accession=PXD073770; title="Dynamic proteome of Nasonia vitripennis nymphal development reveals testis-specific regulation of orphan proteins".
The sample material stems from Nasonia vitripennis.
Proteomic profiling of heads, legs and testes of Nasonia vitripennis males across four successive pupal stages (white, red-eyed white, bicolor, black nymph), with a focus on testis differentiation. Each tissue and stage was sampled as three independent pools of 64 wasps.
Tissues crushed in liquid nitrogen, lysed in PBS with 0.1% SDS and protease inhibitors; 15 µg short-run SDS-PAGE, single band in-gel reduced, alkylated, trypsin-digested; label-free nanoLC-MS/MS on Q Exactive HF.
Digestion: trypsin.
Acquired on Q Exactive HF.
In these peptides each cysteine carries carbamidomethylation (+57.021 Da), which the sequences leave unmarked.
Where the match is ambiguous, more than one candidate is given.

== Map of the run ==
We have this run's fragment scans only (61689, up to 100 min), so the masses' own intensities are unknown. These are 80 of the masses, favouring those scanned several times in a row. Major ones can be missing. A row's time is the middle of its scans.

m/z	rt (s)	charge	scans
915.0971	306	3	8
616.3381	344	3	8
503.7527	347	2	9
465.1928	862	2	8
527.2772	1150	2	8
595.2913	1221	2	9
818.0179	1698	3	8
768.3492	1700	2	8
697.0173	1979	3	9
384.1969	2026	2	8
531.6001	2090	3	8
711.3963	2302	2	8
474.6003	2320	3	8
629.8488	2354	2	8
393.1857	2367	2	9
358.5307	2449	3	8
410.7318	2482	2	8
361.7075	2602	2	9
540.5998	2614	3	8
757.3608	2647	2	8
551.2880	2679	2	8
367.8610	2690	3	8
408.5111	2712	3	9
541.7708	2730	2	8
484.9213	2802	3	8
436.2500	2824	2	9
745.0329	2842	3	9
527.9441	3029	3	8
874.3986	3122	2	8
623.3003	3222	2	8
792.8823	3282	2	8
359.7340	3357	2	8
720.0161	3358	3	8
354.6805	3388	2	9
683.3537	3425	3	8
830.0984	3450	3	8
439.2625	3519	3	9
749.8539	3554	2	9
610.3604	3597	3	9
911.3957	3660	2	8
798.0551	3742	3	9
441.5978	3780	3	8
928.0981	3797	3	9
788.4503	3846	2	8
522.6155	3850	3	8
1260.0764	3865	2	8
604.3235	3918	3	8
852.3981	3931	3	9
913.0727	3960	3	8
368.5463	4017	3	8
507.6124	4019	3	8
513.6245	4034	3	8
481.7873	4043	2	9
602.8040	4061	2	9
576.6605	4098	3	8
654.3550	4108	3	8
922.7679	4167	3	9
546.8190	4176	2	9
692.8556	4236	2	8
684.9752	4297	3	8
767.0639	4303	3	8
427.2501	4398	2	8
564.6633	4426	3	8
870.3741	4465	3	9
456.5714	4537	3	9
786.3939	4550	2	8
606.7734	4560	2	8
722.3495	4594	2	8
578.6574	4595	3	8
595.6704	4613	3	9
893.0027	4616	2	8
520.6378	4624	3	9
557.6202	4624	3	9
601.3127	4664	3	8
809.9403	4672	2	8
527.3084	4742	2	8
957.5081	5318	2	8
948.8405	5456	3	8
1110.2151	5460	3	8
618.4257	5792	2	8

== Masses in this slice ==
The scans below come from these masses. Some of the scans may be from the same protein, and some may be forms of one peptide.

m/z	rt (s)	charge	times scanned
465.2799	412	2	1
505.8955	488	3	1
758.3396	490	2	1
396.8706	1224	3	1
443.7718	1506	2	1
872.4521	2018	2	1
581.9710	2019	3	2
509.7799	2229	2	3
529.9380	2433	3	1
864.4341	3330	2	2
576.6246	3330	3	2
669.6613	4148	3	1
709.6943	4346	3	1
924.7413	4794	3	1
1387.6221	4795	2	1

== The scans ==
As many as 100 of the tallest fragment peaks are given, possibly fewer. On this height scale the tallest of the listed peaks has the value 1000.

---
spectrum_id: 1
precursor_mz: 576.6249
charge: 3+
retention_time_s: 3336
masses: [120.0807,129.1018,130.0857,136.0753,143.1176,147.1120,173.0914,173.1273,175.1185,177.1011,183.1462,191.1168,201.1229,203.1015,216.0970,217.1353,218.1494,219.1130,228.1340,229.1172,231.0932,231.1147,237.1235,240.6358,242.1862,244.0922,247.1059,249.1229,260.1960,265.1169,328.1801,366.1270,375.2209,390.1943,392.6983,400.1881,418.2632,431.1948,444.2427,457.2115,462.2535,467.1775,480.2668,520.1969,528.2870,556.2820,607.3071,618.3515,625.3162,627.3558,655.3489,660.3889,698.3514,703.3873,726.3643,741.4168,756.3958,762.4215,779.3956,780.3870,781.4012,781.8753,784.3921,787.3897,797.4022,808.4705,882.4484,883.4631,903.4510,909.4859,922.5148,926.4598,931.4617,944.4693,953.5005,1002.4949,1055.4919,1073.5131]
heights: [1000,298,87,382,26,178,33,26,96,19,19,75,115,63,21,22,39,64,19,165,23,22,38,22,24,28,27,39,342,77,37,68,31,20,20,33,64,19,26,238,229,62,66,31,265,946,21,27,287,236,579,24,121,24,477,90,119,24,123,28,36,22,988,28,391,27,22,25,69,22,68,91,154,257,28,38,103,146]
Top hit: RNEGVVEFATYSDLK (99%)
Fragment annotation: imm F 120.08, y1-H2O 129.10, y1-NH3 130.09, imm Y 136.08, y1 147.11, int(AT) 173.09, int(FA-CO) 191.12, int(VE-CO) 201.12, int(NE-CO) 216.10, int(FA) 219.11, int(VE) 229.12, int(TY-CO) 237.12, y2-H2O 242.19, int(NE) 244.09, int(TY-H2O) 247.11, y2 260.20, int(TY) 265.12, b6++ 328.18, int(YSD) 366.13, y3 375.22, y7-H2O++ 390.19, b7++ 392.70, b3 400.19, y4-H2O 444.24, b4 457.21, y4 462.25, int(TYSD) 467.18, a5 528.29, b5 556.28, y5-H2O 607.31, y5 625.32, a6 627.36, b6 655.35, y6 726.36, a7 756.40, y7-H2O 779.40, b7 784.39, y7 797.40, y8-H2O 926.46, b8 931.46, y8 944.47, b9 1002.49, y9-H2O 1055.49, y9 1073.51

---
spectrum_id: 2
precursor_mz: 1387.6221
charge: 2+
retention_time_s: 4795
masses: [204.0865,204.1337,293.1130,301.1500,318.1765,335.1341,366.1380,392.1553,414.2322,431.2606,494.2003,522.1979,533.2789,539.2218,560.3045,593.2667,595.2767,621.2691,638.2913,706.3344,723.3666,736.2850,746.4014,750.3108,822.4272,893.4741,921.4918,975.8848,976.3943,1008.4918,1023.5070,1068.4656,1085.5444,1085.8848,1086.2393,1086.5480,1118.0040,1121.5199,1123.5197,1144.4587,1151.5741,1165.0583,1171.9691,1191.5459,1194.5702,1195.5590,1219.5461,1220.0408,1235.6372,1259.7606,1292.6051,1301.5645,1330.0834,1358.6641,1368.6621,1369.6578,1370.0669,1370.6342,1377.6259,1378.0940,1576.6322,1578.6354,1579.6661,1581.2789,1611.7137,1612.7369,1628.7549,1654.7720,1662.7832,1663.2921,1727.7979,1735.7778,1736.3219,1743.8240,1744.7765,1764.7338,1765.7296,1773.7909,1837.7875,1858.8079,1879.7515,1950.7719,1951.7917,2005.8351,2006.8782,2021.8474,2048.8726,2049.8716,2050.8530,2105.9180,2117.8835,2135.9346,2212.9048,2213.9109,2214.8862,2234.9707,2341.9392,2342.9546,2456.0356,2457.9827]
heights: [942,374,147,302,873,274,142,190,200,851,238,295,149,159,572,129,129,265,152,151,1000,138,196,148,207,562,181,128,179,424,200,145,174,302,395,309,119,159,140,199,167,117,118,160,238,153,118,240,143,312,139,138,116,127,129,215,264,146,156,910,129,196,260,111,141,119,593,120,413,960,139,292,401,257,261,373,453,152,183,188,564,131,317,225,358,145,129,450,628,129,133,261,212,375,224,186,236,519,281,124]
Top hit: NGYGFVEFDDYRDADDAVYELNGK picked at isotope +2 (90%)
Fragment annotation: y2 204.13, int(YE) 293.11, y3-NH3 301.15, y3 318.18, b3 335.13, b4 392.16, y4-NH3 414.23, y4 431.26, b5-NH3 522.20, b5 539.22, y5 560.30, b6-NH3 621.27, b6 638.29, y6-NH3 706.33, y6 723.37, b7-NH3 750.31, y7 822.43, y8 893.47, b17++ 975.88, b17++ 13C 976.39, y9 1008.49, y10 1123.52, b10 1144.46, y11 1194.57, y21++ 1219.55, y21++ 13C 1220.04, prec-H2O++ 1377.63, prec-NH3++ 1378.09, b13 1578.64, y14-NH3 1611.71, y14 1628.75, b15 1764.73, b15 13C 1765.73, y16 1858.81, b16 1879.75, b17 1950.77, b17 13C 1951.79, a18 2021.85, b18 2049.87, y18-NH3 2117.88, b19 2212.90, b19 13C 2213.91, b20 2341.94, b20 13C 2342.95

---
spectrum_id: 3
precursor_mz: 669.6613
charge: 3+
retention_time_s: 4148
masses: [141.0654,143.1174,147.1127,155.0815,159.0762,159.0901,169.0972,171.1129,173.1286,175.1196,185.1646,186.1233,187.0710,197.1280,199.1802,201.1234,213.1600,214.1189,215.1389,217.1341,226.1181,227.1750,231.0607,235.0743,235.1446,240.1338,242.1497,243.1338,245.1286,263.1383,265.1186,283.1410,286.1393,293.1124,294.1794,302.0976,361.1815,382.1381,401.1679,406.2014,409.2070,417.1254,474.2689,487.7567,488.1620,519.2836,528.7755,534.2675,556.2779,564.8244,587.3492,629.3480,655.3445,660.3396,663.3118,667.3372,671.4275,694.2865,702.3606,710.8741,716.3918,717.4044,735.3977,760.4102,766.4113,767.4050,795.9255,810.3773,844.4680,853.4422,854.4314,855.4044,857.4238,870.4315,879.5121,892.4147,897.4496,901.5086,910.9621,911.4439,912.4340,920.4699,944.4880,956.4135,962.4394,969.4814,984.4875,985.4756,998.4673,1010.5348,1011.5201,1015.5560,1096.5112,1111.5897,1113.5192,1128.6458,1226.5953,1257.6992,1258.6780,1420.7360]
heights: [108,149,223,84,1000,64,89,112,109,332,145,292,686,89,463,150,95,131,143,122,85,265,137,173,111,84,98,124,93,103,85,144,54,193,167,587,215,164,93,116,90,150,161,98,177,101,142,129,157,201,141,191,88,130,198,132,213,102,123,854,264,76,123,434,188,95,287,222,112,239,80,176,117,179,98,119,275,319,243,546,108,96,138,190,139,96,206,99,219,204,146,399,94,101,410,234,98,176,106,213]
Top hit: DADDAVYELNGKELLGER (99%)
Fragment annotation: int(AV-CO) 143.12, a2 159.08, int(AV) 171.11, y1 175.12, int(GK) 186.12, b2 187.07, int(LL-CO) 199.18, int(EL-CO) 215.14, int(LL) 227.18, int(DD) 231.06, int(VY-CO) 235.14, int(EL) 243.13, int(VY) 263.14, int(YE-CO) 265.12, int(DAV) 286.14, int(YE) 293.11, y5++ 294.18, b3 302.10, y3 361.18, int(DDAV) 401.17, b4 417.13, y4 474.27, b5 488.16, y10++ 564.82, y5 587.35, y11++ 629.35, y12-NH3++ 702.36, y12++ 710.87, y6 716.39, y13++ 760.41, y14++ 795.93, y15++ 853.44, y8 901.51, y16++ 910.96, y9 1015.56, y10-NH3 1111.59, y10 1128.65, y11 1257.70, y12 1420.74

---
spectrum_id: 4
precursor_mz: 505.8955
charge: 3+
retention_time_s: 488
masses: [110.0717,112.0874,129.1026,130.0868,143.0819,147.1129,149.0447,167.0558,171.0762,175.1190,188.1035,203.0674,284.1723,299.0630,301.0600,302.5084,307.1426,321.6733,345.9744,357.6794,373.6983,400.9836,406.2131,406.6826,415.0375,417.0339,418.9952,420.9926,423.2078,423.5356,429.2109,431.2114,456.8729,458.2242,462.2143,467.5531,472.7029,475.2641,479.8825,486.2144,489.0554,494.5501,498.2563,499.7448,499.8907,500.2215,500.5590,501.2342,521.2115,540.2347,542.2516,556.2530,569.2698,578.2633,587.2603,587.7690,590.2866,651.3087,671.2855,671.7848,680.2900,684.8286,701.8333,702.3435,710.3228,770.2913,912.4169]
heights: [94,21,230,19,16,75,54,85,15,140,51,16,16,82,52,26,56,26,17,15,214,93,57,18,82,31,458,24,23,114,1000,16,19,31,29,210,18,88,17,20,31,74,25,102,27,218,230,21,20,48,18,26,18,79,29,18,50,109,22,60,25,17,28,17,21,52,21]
Top hit: DDMRHDRDSVNR (99%)
Fragment annotation: imm H 110.07, imm R-NH3 112.09, y1 175.12, a2 203.07, y6++ 373.70, y10+++ 429.21, y7++ 431.21, y11+++ 467.55, y4 475.26, y8++ 499.74, prec-H2O+++ 499.89, prec-NH3+++ 500.22, prec-NH3+++ 13C 500.56, b8++ 521.21, int(DMRH) 540.23, y9-NH3++ 569.27, y5 590.29, b11++ 671.29, b6 770.29

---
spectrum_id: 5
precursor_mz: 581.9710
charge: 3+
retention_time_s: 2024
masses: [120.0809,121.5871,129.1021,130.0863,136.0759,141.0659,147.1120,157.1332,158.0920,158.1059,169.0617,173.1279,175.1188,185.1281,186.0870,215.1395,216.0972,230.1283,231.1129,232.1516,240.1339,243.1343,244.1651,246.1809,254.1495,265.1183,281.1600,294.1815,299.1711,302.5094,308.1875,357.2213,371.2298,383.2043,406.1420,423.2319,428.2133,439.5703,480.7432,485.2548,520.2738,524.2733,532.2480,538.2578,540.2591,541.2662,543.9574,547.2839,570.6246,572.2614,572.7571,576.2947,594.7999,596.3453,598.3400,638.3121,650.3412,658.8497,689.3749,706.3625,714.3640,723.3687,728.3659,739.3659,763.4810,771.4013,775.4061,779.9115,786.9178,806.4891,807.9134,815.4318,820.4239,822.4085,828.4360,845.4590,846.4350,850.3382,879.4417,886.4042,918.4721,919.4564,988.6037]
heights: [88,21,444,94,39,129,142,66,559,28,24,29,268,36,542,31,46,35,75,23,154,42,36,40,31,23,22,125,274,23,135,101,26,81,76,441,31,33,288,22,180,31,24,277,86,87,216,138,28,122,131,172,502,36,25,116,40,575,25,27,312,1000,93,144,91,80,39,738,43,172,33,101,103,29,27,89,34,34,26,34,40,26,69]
Top hit: NAIEKLDDTELNGRR (99%)
Fragment annotation: int(AI-CO) 157.13, a2 158.09, b2-NH3 169.06, y1 175.12, int(AI) 185.13, b2 186.09, y4-NH3++ 243.13, b3-H2O 281.16, b3 299.17, y5++ 308.19, int(IEK) 371.23, y7++ 423.23, b4 428.21, y8++ 480.74, y4-NH3 485.25, y13+++ 520.27, y9++ 538.26, y14+++ 543.96, prec-NH3+++ 576.29, y10++ 594.80, y5-NH3 598.34, y11-NH3++ 650.34, y11++ 658.85, y12-H2O++ 714.36, y12++ 723.37, y13-NH3++ 771.40, y13++ 779.91, y14++ 815.43, y7-NH3 828.44, y7 845.46

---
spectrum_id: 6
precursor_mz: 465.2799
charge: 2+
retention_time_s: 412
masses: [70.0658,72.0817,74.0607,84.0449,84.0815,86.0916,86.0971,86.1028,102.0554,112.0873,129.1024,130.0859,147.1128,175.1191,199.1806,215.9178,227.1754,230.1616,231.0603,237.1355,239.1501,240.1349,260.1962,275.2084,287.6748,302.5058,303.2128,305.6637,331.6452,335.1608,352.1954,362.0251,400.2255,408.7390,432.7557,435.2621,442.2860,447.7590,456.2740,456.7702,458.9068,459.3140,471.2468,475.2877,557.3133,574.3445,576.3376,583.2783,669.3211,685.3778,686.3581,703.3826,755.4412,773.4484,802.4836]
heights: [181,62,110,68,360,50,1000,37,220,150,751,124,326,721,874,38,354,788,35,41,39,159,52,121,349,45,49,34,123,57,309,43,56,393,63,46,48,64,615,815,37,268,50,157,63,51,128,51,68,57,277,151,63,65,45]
Top hit: LIEDKRR (98%)
Fragment annotation: imm E-H2O 84.04, imm K-NH3 84.08, imm L/I 86.10, imm E 102.06, imm R-NH3 112.09, y1 175.12, a2 199.18, b2 227.18, y4++ 287.67, y5++ 352.20, y6-NH3++ 400.23, y6++ 408.74, y3-NH3 442.29, prec-H2O++ 456.27, prec-NH3++ 456.77, y3 459.31, b4 471.25, y4-NH3 557.31, y4 574.34, y5-H2O 685.38, y5-NH3 686.36, y5 703.38, b6 755.44

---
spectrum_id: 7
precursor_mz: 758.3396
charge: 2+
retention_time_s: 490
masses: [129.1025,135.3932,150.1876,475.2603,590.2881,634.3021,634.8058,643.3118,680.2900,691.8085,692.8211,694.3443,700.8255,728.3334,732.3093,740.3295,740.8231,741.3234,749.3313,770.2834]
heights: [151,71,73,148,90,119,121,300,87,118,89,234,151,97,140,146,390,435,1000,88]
The same neutral mass as scan 4, at another charge and at about the same time. Recurring here: scan 4's b6, y4 and y5.
Top hit: DDMRHDRDSVNR (90%)
Fragment annotation: y4 475.26, y5 590.29, y10-H2O++ 634.30, y10-H2O++ 13C 634.81, y10++ 643.31, y11++ 700.83, prec-H2O++ 749.33, b6 770.28

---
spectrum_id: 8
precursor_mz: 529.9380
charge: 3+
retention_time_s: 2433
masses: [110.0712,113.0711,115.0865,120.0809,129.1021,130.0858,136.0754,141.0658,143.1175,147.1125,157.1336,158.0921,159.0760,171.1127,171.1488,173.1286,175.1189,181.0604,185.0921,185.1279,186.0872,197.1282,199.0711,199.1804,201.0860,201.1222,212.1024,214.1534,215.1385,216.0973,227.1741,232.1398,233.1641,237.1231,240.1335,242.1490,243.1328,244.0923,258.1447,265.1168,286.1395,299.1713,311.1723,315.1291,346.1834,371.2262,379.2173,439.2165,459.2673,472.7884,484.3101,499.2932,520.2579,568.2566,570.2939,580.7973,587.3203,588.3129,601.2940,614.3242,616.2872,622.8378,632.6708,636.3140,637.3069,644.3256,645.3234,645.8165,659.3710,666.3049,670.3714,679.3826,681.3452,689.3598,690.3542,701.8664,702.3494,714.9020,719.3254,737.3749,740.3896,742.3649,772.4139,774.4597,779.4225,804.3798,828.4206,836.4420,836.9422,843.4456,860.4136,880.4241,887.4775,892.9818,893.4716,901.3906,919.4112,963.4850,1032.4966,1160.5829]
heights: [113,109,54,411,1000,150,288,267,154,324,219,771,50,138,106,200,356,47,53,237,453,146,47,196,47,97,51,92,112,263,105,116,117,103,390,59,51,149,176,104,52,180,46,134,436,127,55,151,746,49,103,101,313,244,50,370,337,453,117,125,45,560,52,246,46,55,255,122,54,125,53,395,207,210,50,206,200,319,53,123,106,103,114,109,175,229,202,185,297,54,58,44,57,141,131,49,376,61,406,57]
Compared with scan 5, the neutral mass is about 156.10 Da lighter. Recurring here: scan 5's b2, b3 and y1. Moved by the same mass, divided by the ion's charge: scan 5's y7 to 689.36 (y6 here), y11++ to 580.80 (y10++ here), y12++ to 645.32 (y11++ here), y13++ to 701.87 (y12++ here), y14++ to 737.37 (y13++ here).
Top hit: NAIEKLDDTELNGR (99%)
Fragment annotation: a2 158.09, y1 175.12, b2 186.09, y2 232.14, b3 299.17, y3 346.18, int(IEK) 371.23, y4 459.27, int(IEKL) 484.31, y5-H2O 570.29, y10++ 580.80, y5 588.31, y11-H2O++ 636.31, y11++ 645.32, y6 689.36, y12++ 701.87, y13++ 737.37, y7 804.38, y8-H2O 901.39, y8 919.41, y9 1032.50, y10 1160.58

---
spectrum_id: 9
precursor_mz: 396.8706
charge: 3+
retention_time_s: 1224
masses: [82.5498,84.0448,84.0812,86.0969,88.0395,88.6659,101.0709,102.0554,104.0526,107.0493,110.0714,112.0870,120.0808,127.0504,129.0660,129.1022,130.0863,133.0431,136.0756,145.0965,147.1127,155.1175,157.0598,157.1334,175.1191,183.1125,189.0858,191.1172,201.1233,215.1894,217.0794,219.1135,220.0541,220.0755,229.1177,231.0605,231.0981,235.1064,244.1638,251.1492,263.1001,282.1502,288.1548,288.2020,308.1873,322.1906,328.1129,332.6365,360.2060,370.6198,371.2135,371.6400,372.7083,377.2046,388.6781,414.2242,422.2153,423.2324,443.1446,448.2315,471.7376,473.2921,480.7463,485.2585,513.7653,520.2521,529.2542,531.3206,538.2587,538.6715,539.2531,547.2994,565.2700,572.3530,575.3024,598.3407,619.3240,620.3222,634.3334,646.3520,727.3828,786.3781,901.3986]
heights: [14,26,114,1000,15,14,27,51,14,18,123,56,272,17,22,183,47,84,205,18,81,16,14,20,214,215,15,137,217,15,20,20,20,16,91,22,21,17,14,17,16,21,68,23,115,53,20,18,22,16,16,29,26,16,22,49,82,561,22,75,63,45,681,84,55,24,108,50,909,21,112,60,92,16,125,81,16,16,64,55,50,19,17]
Compared with scan 5, the neutral mass is about 555.30 Da lighter. The peaks in common include scan 5's y1, y5++, y7++, y8++ and y9++.
Top hit: LDDTELNGRR (99%)
Fragment annotation: imm E-H2O 84.04, imm L/I 86.10, imm D 88.04, imm E 102.06, imm R-NH3 112.09, y1 175.12, int(DT-CO) 189.09, a2 201.12, int(DT) 217.08, b2 229.12, int(DD) 231.06, int(TE) 231.10, y5++ 308.19, y3-NH3 371.21, y6++ 372.71, y7-H2O++ 414.22, y7++ 423.23, y8-H2O++ 471.74, y8++ 480.75, y4-NH3 485.26, y9-H2O++ 529.25, y9++ 538.26, y5-NH3 598.34, y6-NH3 727.38

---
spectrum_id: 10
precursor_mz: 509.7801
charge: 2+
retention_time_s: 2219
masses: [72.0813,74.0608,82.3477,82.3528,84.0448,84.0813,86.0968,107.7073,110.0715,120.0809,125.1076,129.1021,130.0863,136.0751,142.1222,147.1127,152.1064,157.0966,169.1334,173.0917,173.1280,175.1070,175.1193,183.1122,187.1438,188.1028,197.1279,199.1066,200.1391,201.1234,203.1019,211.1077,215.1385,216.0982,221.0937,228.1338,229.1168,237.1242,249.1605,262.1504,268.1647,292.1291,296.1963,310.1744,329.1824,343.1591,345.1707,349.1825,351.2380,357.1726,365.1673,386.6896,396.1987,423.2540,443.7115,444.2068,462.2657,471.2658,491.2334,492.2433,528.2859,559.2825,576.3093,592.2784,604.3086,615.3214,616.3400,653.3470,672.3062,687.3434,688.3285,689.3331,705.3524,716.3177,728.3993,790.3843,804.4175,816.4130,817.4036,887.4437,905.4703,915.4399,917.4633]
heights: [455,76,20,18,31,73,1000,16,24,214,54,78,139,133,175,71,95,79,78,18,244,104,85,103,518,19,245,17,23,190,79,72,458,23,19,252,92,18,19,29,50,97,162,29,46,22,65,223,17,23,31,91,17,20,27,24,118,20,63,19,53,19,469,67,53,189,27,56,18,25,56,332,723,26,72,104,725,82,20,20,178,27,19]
Top hit: LTVENLSSR (99%)
Fragment annotation: imm V 72.08, imm T 74.06, imm E-H2O 84.04, imm L/I 86.10, int(TV-CO) 173.13, y1 175.12, int(TV-H2O) 183.11, a2 187.14, b2-H2O 197.13, int(NL-CO) 200.14, int(TV) 201.12, int(VE-H2O) 211.11, b2 215.14, int(NL) 228.13, int(VE) 229.12, y2 262.15, b3-H2O 296.20, int(VEN) 343.16, y3 349.18, int(TVEN) 444.21, y4 462.27, y5-NH3 559.28, y5 576.31, b6-NH3 653.35, y6-H2O 687.34, y6-NH3 688.33, y6 705.35, y7 804.42, y8 905.47

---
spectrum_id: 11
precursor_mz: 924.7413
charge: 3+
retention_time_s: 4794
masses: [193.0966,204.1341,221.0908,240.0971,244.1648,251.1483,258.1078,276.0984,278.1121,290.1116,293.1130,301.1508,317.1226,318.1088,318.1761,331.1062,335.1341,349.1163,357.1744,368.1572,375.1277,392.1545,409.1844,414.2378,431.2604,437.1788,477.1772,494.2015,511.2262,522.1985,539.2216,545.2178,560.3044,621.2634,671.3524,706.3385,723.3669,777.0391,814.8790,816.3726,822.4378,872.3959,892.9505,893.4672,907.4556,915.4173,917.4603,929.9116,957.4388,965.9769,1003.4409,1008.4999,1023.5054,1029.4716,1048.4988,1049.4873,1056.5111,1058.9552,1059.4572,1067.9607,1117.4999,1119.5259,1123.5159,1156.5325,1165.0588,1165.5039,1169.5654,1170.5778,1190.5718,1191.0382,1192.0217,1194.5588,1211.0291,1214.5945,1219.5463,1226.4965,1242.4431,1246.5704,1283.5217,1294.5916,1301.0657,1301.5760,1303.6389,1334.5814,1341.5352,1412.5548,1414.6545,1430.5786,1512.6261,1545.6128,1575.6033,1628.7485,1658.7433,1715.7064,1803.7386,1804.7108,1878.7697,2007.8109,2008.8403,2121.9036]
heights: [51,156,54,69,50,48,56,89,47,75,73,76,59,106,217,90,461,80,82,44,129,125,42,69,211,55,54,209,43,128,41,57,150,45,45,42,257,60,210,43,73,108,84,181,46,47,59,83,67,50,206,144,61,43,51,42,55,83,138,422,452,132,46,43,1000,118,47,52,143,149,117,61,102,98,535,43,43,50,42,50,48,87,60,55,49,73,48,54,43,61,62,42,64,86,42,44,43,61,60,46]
Top hit: NGYGFVEFDDYRDADDAVYELNGK (99%)
Fragment annotation: int(GY-CO) 193.10, y2 204.13, int(GY) 221.09, int(GYG) 278.11, int(YE) 293.11, y3-NH3 301.15, b3-H2O 317.12, b3-NH3 318.11, y3 318.18, b3 335.13, int(ELN) 357.17, int(YGF) 368.16, b4-NH3 375.13, b4 392.15, y4-NH3 414.24, y4 431.26, a5 511.23, b5-NH3 522.20, b5 539.22, y5 560.30, b6-NH3 621.26, y6-NH3 706.34, y6 723.37, y14++ 814.88, y7 822.44, y15++ 872.40, y8 893.47, y16++ 929.91, y17++ 1003.44, y9 1008.50, y18-H2O++ 1058.96, y18-NH3++ 1059.46, y18++ 1067.96, y19++ 1117.50, y10 1123.52, y20++ 1191.04, y11 1194.56, y21-NH3++ 1211.03, y21++ 1219.55, y22++ 1301.07, y22++ 13C 1301.58, y14 1628.75

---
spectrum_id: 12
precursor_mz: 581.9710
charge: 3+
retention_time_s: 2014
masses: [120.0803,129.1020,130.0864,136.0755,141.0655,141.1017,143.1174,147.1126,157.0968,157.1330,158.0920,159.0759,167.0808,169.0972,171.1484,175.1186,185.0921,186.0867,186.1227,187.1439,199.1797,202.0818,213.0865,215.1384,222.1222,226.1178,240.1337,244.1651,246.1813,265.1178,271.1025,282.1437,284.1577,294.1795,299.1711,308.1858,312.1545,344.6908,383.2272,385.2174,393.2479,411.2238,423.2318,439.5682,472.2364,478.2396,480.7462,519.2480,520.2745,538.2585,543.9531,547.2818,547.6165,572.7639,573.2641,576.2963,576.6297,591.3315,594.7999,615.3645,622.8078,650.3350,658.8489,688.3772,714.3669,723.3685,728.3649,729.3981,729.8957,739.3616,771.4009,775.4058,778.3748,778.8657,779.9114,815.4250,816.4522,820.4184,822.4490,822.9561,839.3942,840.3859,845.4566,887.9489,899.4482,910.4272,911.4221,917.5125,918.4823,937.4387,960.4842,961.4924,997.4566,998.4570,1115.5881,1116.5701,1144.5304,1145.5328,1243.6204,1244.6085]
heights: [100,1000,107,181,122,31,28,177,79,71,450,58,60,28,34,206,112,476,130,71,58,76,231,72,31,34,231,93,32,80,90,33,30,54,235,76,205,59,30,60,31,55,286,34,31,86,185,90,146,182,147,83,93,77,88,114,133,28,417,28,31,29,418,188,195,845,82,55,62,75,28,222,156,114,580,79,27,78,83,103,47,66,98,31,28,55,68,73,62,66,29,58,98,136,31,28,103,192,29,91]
The same precursor as scan 5 and at about the same time. Shared peaks include that scan's y9++, y10++, y11++, y12++, y13++, y13+++, y14++ and y14+++.
Top hit: NAIEKLDDTELNGRR (99%)
Fragment annotation: a2 158.09, y1 175.12, b2 186.09, b3-NH3 282.14, b3 299.17, y5++ 308.19, y7++ 423.23, y8-NH3++ 472.24, y8++ 480.75, y13+++ 520.27, y9++ 538.26, y14+++ 543.95, prec-NH3+++ 576.30, prec-NH3+++ 13C 576.63, y10++ 594.80, y5 615.36, y11-NH3++ 650.34, y11++ 658.85, y12-H2O++ 714.37, y12++ 723.37, y13-NH3++ 771.40, y13++ 779.91, y14++ 815.43, y7 845.46, b8 899.45, y8 960.48

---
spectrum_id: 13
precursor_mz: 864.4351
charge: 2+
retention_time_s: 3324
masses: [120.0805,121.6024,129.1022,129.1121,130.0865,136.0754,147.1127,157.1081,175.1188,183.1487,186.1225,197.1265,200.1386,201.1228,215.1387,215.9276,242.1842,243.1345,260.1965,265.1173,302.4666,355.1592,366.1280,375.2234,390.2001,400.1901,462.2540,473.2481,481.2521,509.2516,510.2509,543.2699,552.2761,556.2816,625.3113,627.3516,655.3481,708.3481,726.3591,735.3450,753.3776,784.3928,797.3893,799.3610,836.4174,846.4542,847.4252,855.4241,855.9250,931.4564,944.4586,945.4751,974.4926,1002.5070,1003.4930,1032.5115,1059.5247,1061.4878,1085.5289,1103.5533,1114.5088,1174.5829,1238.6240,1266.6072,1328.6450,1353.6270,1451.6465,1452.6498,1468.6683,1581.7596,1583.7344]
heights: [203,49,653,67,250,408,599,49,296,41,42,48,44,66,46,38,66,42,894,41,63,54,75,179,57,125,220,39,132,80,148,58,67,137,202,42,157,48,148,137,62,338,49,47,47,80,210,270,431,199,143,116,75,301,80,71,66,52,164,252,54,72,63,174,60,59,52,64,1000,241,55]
The same neutral mass as scan 1, in a different charge state and at about the same time. Shared peaks include that scan's y1, y2, y3, y4, y5, y6, y7 and y8.
Top hit: RNEGVVEFATYSDLK (99%)
Fragment annotation: imm F 120.08, y1-H2O 129.10, a1 129.11, y1-NH3 130.09, imm Y 136.08, y1 147.11, y2-H2O 242.18, y2 260.20, int(TY) 265.12, int(YSD) 366.13, y3 375.22, y7-H2O++ 390.20, b3 400.19, y4 462.25, b10-H2O++ 543.27, b10++ 552.28, b5 556.28, y5 625.31, a6 627.35, b6 655.35, y6-H2O 708.35, y6 726.36, b7 784.39, y7 797.39, prec-H2O++ 855.42, prec-NH3++ 855.93, b8 931.46, y8 944.46, b9 1002.51, b10-H2O 1085.53, b10 1103.55, b11 1266.61, b12 1353.63, b13-NH3 1451.65, b13-NH3 13C 1452.65, b13 1468.67, b14 1581.76

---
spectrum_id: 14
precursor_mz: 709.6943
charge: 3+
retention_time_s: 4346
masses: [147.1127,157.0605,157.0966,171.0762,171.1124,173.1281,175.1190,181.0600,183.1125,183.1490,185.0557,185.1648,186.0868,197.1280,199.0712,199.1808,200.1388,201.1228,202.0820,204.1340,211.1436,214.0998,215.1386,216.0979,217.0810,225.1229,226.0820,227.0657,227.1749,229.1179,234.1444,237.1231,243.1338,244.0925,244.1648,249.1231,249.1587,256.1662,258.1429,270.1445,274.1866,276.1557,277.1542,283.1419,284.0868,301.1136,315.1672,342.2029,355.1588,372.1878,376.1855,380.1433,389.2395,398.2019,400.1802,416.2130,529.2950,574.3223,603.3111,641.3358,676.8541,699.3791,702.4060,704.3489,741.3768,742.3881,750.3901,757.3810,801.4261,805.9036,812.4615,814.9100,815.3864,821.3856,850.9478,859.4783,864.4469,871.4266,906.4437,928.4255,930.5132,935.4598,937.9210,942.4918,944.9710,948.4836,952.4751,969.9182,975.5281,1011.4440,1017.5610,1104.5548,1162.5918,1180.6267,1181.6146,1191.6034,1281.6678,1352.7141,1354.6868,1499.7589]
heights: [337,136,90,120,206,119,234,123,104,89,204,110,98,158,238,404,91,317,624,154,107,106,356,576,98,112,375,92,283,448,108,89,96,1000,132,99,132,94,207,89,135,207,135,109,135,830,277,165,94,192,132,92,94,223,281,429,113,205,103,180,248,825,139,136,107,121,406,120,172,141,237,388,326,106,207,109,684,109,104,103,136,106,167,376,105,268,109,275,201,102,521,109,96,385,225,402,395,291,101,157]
Top hit: NEGVVEFATYSDLKNAIEK (99%)
Fragment annotation: y1 147.11, int(GV) 157.10, int(NA) 186.09, int(VE-CO) 201.12, int(IE-CO) 215.14, a2 216.10, int(IE-H2O) 225.12, b2-H2O 226.08, b2-NH3 227.07, int(VE) 229.12, int(IE) 243.13, b2 244.09, int(GVV) 256.17, y2-H2O 258.14, y2 276.16, b3-NH3 284.09, b3 301.11, a4 372.19, int(VEF) 376.19, y3 389.24, b4 400.18, y5 574.32, y11++ 641.34, y12++ 676.85, y6 702.41, y13-H2O++ 741.38, y13++ 750.39, y14-H2O++ 805.90, y14++ 814.91, y15++ 864.45, y8 930.51, y17++ 942.49, y9 1017.56, y10 1180.63, y11 1281.67, y12 1352.71, y13 1499.76

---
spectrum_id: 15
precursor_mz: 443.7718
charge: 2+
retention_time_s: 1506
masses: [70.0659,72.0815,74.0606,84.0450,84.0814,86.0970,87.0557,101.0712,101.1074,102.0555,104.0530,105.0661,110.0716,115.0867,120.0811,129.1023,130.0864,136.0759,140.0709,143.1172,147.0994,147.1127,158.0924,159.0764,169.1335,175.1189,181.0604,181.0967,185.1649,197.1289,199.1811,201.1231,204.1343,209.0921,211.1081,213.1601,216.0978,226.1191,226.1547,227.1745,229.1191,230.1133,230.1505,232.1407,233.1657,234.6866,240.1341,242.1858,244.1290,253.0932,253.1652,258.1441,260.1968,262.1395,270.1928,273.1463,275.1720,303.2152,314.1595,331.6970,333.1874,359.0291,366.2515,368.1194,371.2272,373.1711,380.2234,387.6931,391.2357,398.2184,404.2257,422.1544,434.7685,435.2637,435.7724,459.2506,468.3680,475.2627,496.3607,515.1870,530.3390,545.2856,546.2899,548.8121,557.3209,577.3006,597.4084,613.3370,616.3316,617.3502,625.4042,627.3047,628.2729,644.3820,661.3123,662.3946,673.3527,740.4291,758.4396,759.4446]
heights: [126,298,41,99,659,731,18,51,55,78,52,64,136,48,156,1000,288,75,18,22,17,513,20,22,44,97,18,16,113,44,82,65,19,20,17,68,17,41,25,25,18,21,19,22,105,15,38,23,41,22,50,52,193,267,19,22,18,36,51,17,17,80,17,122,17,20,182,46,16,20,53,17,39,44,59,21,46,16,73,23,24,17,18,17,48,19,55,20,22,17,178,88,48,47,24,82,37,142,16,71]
Top hit: IRLIEDK (90%)
Fragment annotation: imm E-H2O 84.05, imm K-NH3 84.08, imm L/I 86.10, imm K 101.11, imm E 102.06, y1-H2O 129.10, y1-NH3 130.09, y1 147.11, y2-H2O 244.13, b2-NH3 253.17, y2 262.14, b2 270.19, b3-NH3 366.25, y3-H2O 373.17, prec-H2O++ 434.77, a4 468.37, b4 496.36, a5 597.41, y5 617.35, b5 625.40, b6 740.43

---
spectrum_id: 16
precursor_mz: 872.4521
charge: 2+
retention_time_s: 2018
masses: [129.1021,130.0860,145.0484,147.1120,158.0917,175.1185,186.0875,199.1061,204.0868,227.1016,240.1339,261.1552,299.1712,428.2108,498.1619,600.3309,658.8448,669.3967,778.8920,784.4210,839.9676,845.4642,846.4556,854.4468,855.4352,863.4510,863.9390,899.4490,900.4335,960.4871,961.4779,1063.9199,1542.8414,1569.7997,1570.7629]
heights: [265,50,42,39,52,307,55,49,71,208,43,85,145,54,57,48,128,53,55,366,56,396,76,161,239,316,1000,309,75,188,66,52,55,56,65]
The same neutral mass as scan 5, at another charge and at about the same time. Shared peaks include that scan's b2, b3, b4, y1, y7 and y11++.
Top hit: NAIEKLDDTELNGRR (99%)
Fragment annotation: a2 158.09, y1 175.12, b2 186.09, b3 299.17, b4 428.21, y11++ 658.84, b6 669.40, b7 784.42, y7 845.46, prec-H2O++ 863.45, prec-NH3++ 863.94, b8 899.45, y8 960.49, b14 1569.80

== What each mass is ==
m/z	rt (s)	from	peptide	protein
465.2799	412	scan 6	LIEDKRR	RRM domain-containing protein (A0A7M7QID9)
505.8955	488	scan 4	DDMRHDRDSVNR	RRM domain-containing protein (A0A7M7QID9)
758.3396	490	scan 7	DDMRHDRDSVNR	RRM domain-containing protein (A0A7M7QID9)
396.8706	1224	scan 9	LDDTELNGRR	RRM domain-containing protein (A0A7M7QID9)
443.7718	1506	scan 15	IRLIEDK	RRM domain-containing protein (A0A7M7QID9)
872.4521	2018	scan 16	NAIEKLDDTELNGRR	RRM domain-containing protein (A0A7M7QID9)
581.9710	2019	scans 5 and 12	NAIEKLDDTELNGRR	RRM domain-containing protein (A0A7M7QID9)
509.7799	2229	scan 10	LTVENLSSR	RRM domain-containing protein (A0A7M7QID9)
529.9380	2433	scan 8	NAIEKLDDTELNGR	RRM domain-containing protein (A0A7M7QID9)
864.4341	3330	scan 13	RNEGVVEFATYSDLK	RRM domain-containing protein (A0A7M7QID9)
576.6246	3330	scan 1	RNEGVVEFATYSDLK	RRM domain-containing protein (A0A7M7QID9)
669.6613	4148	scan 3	DADDAVYELNGKELLGER	RRM domain-containing protein (A0A7M7QID9)
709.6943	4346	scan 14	NEGVVEFATYSDLKNAIEK	RRM domain-containing protein (A0A7M7QID9)
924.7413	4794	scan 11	NGYGFVEFDDYRDADDAVYELNGK	RRM domain-containing protein (A0A7M7QID9)
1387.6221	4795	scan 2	NGYGFVEFDDYRDADDAVYELNGK picked at isotope +2	RRM domain-containing protein (A0A7M7QID9)

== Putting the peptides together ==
- Scans 1, 2, 3, 4, 5, 6, 7, 8, 9, 10, 11, 12, 13, 14, 15 and 16: 11 peptides of RRM domain-containing protein (A0A7M7QID9). These scans cover residues 37-66, 100-111, 136-144 and 170-208 of its 365 residues.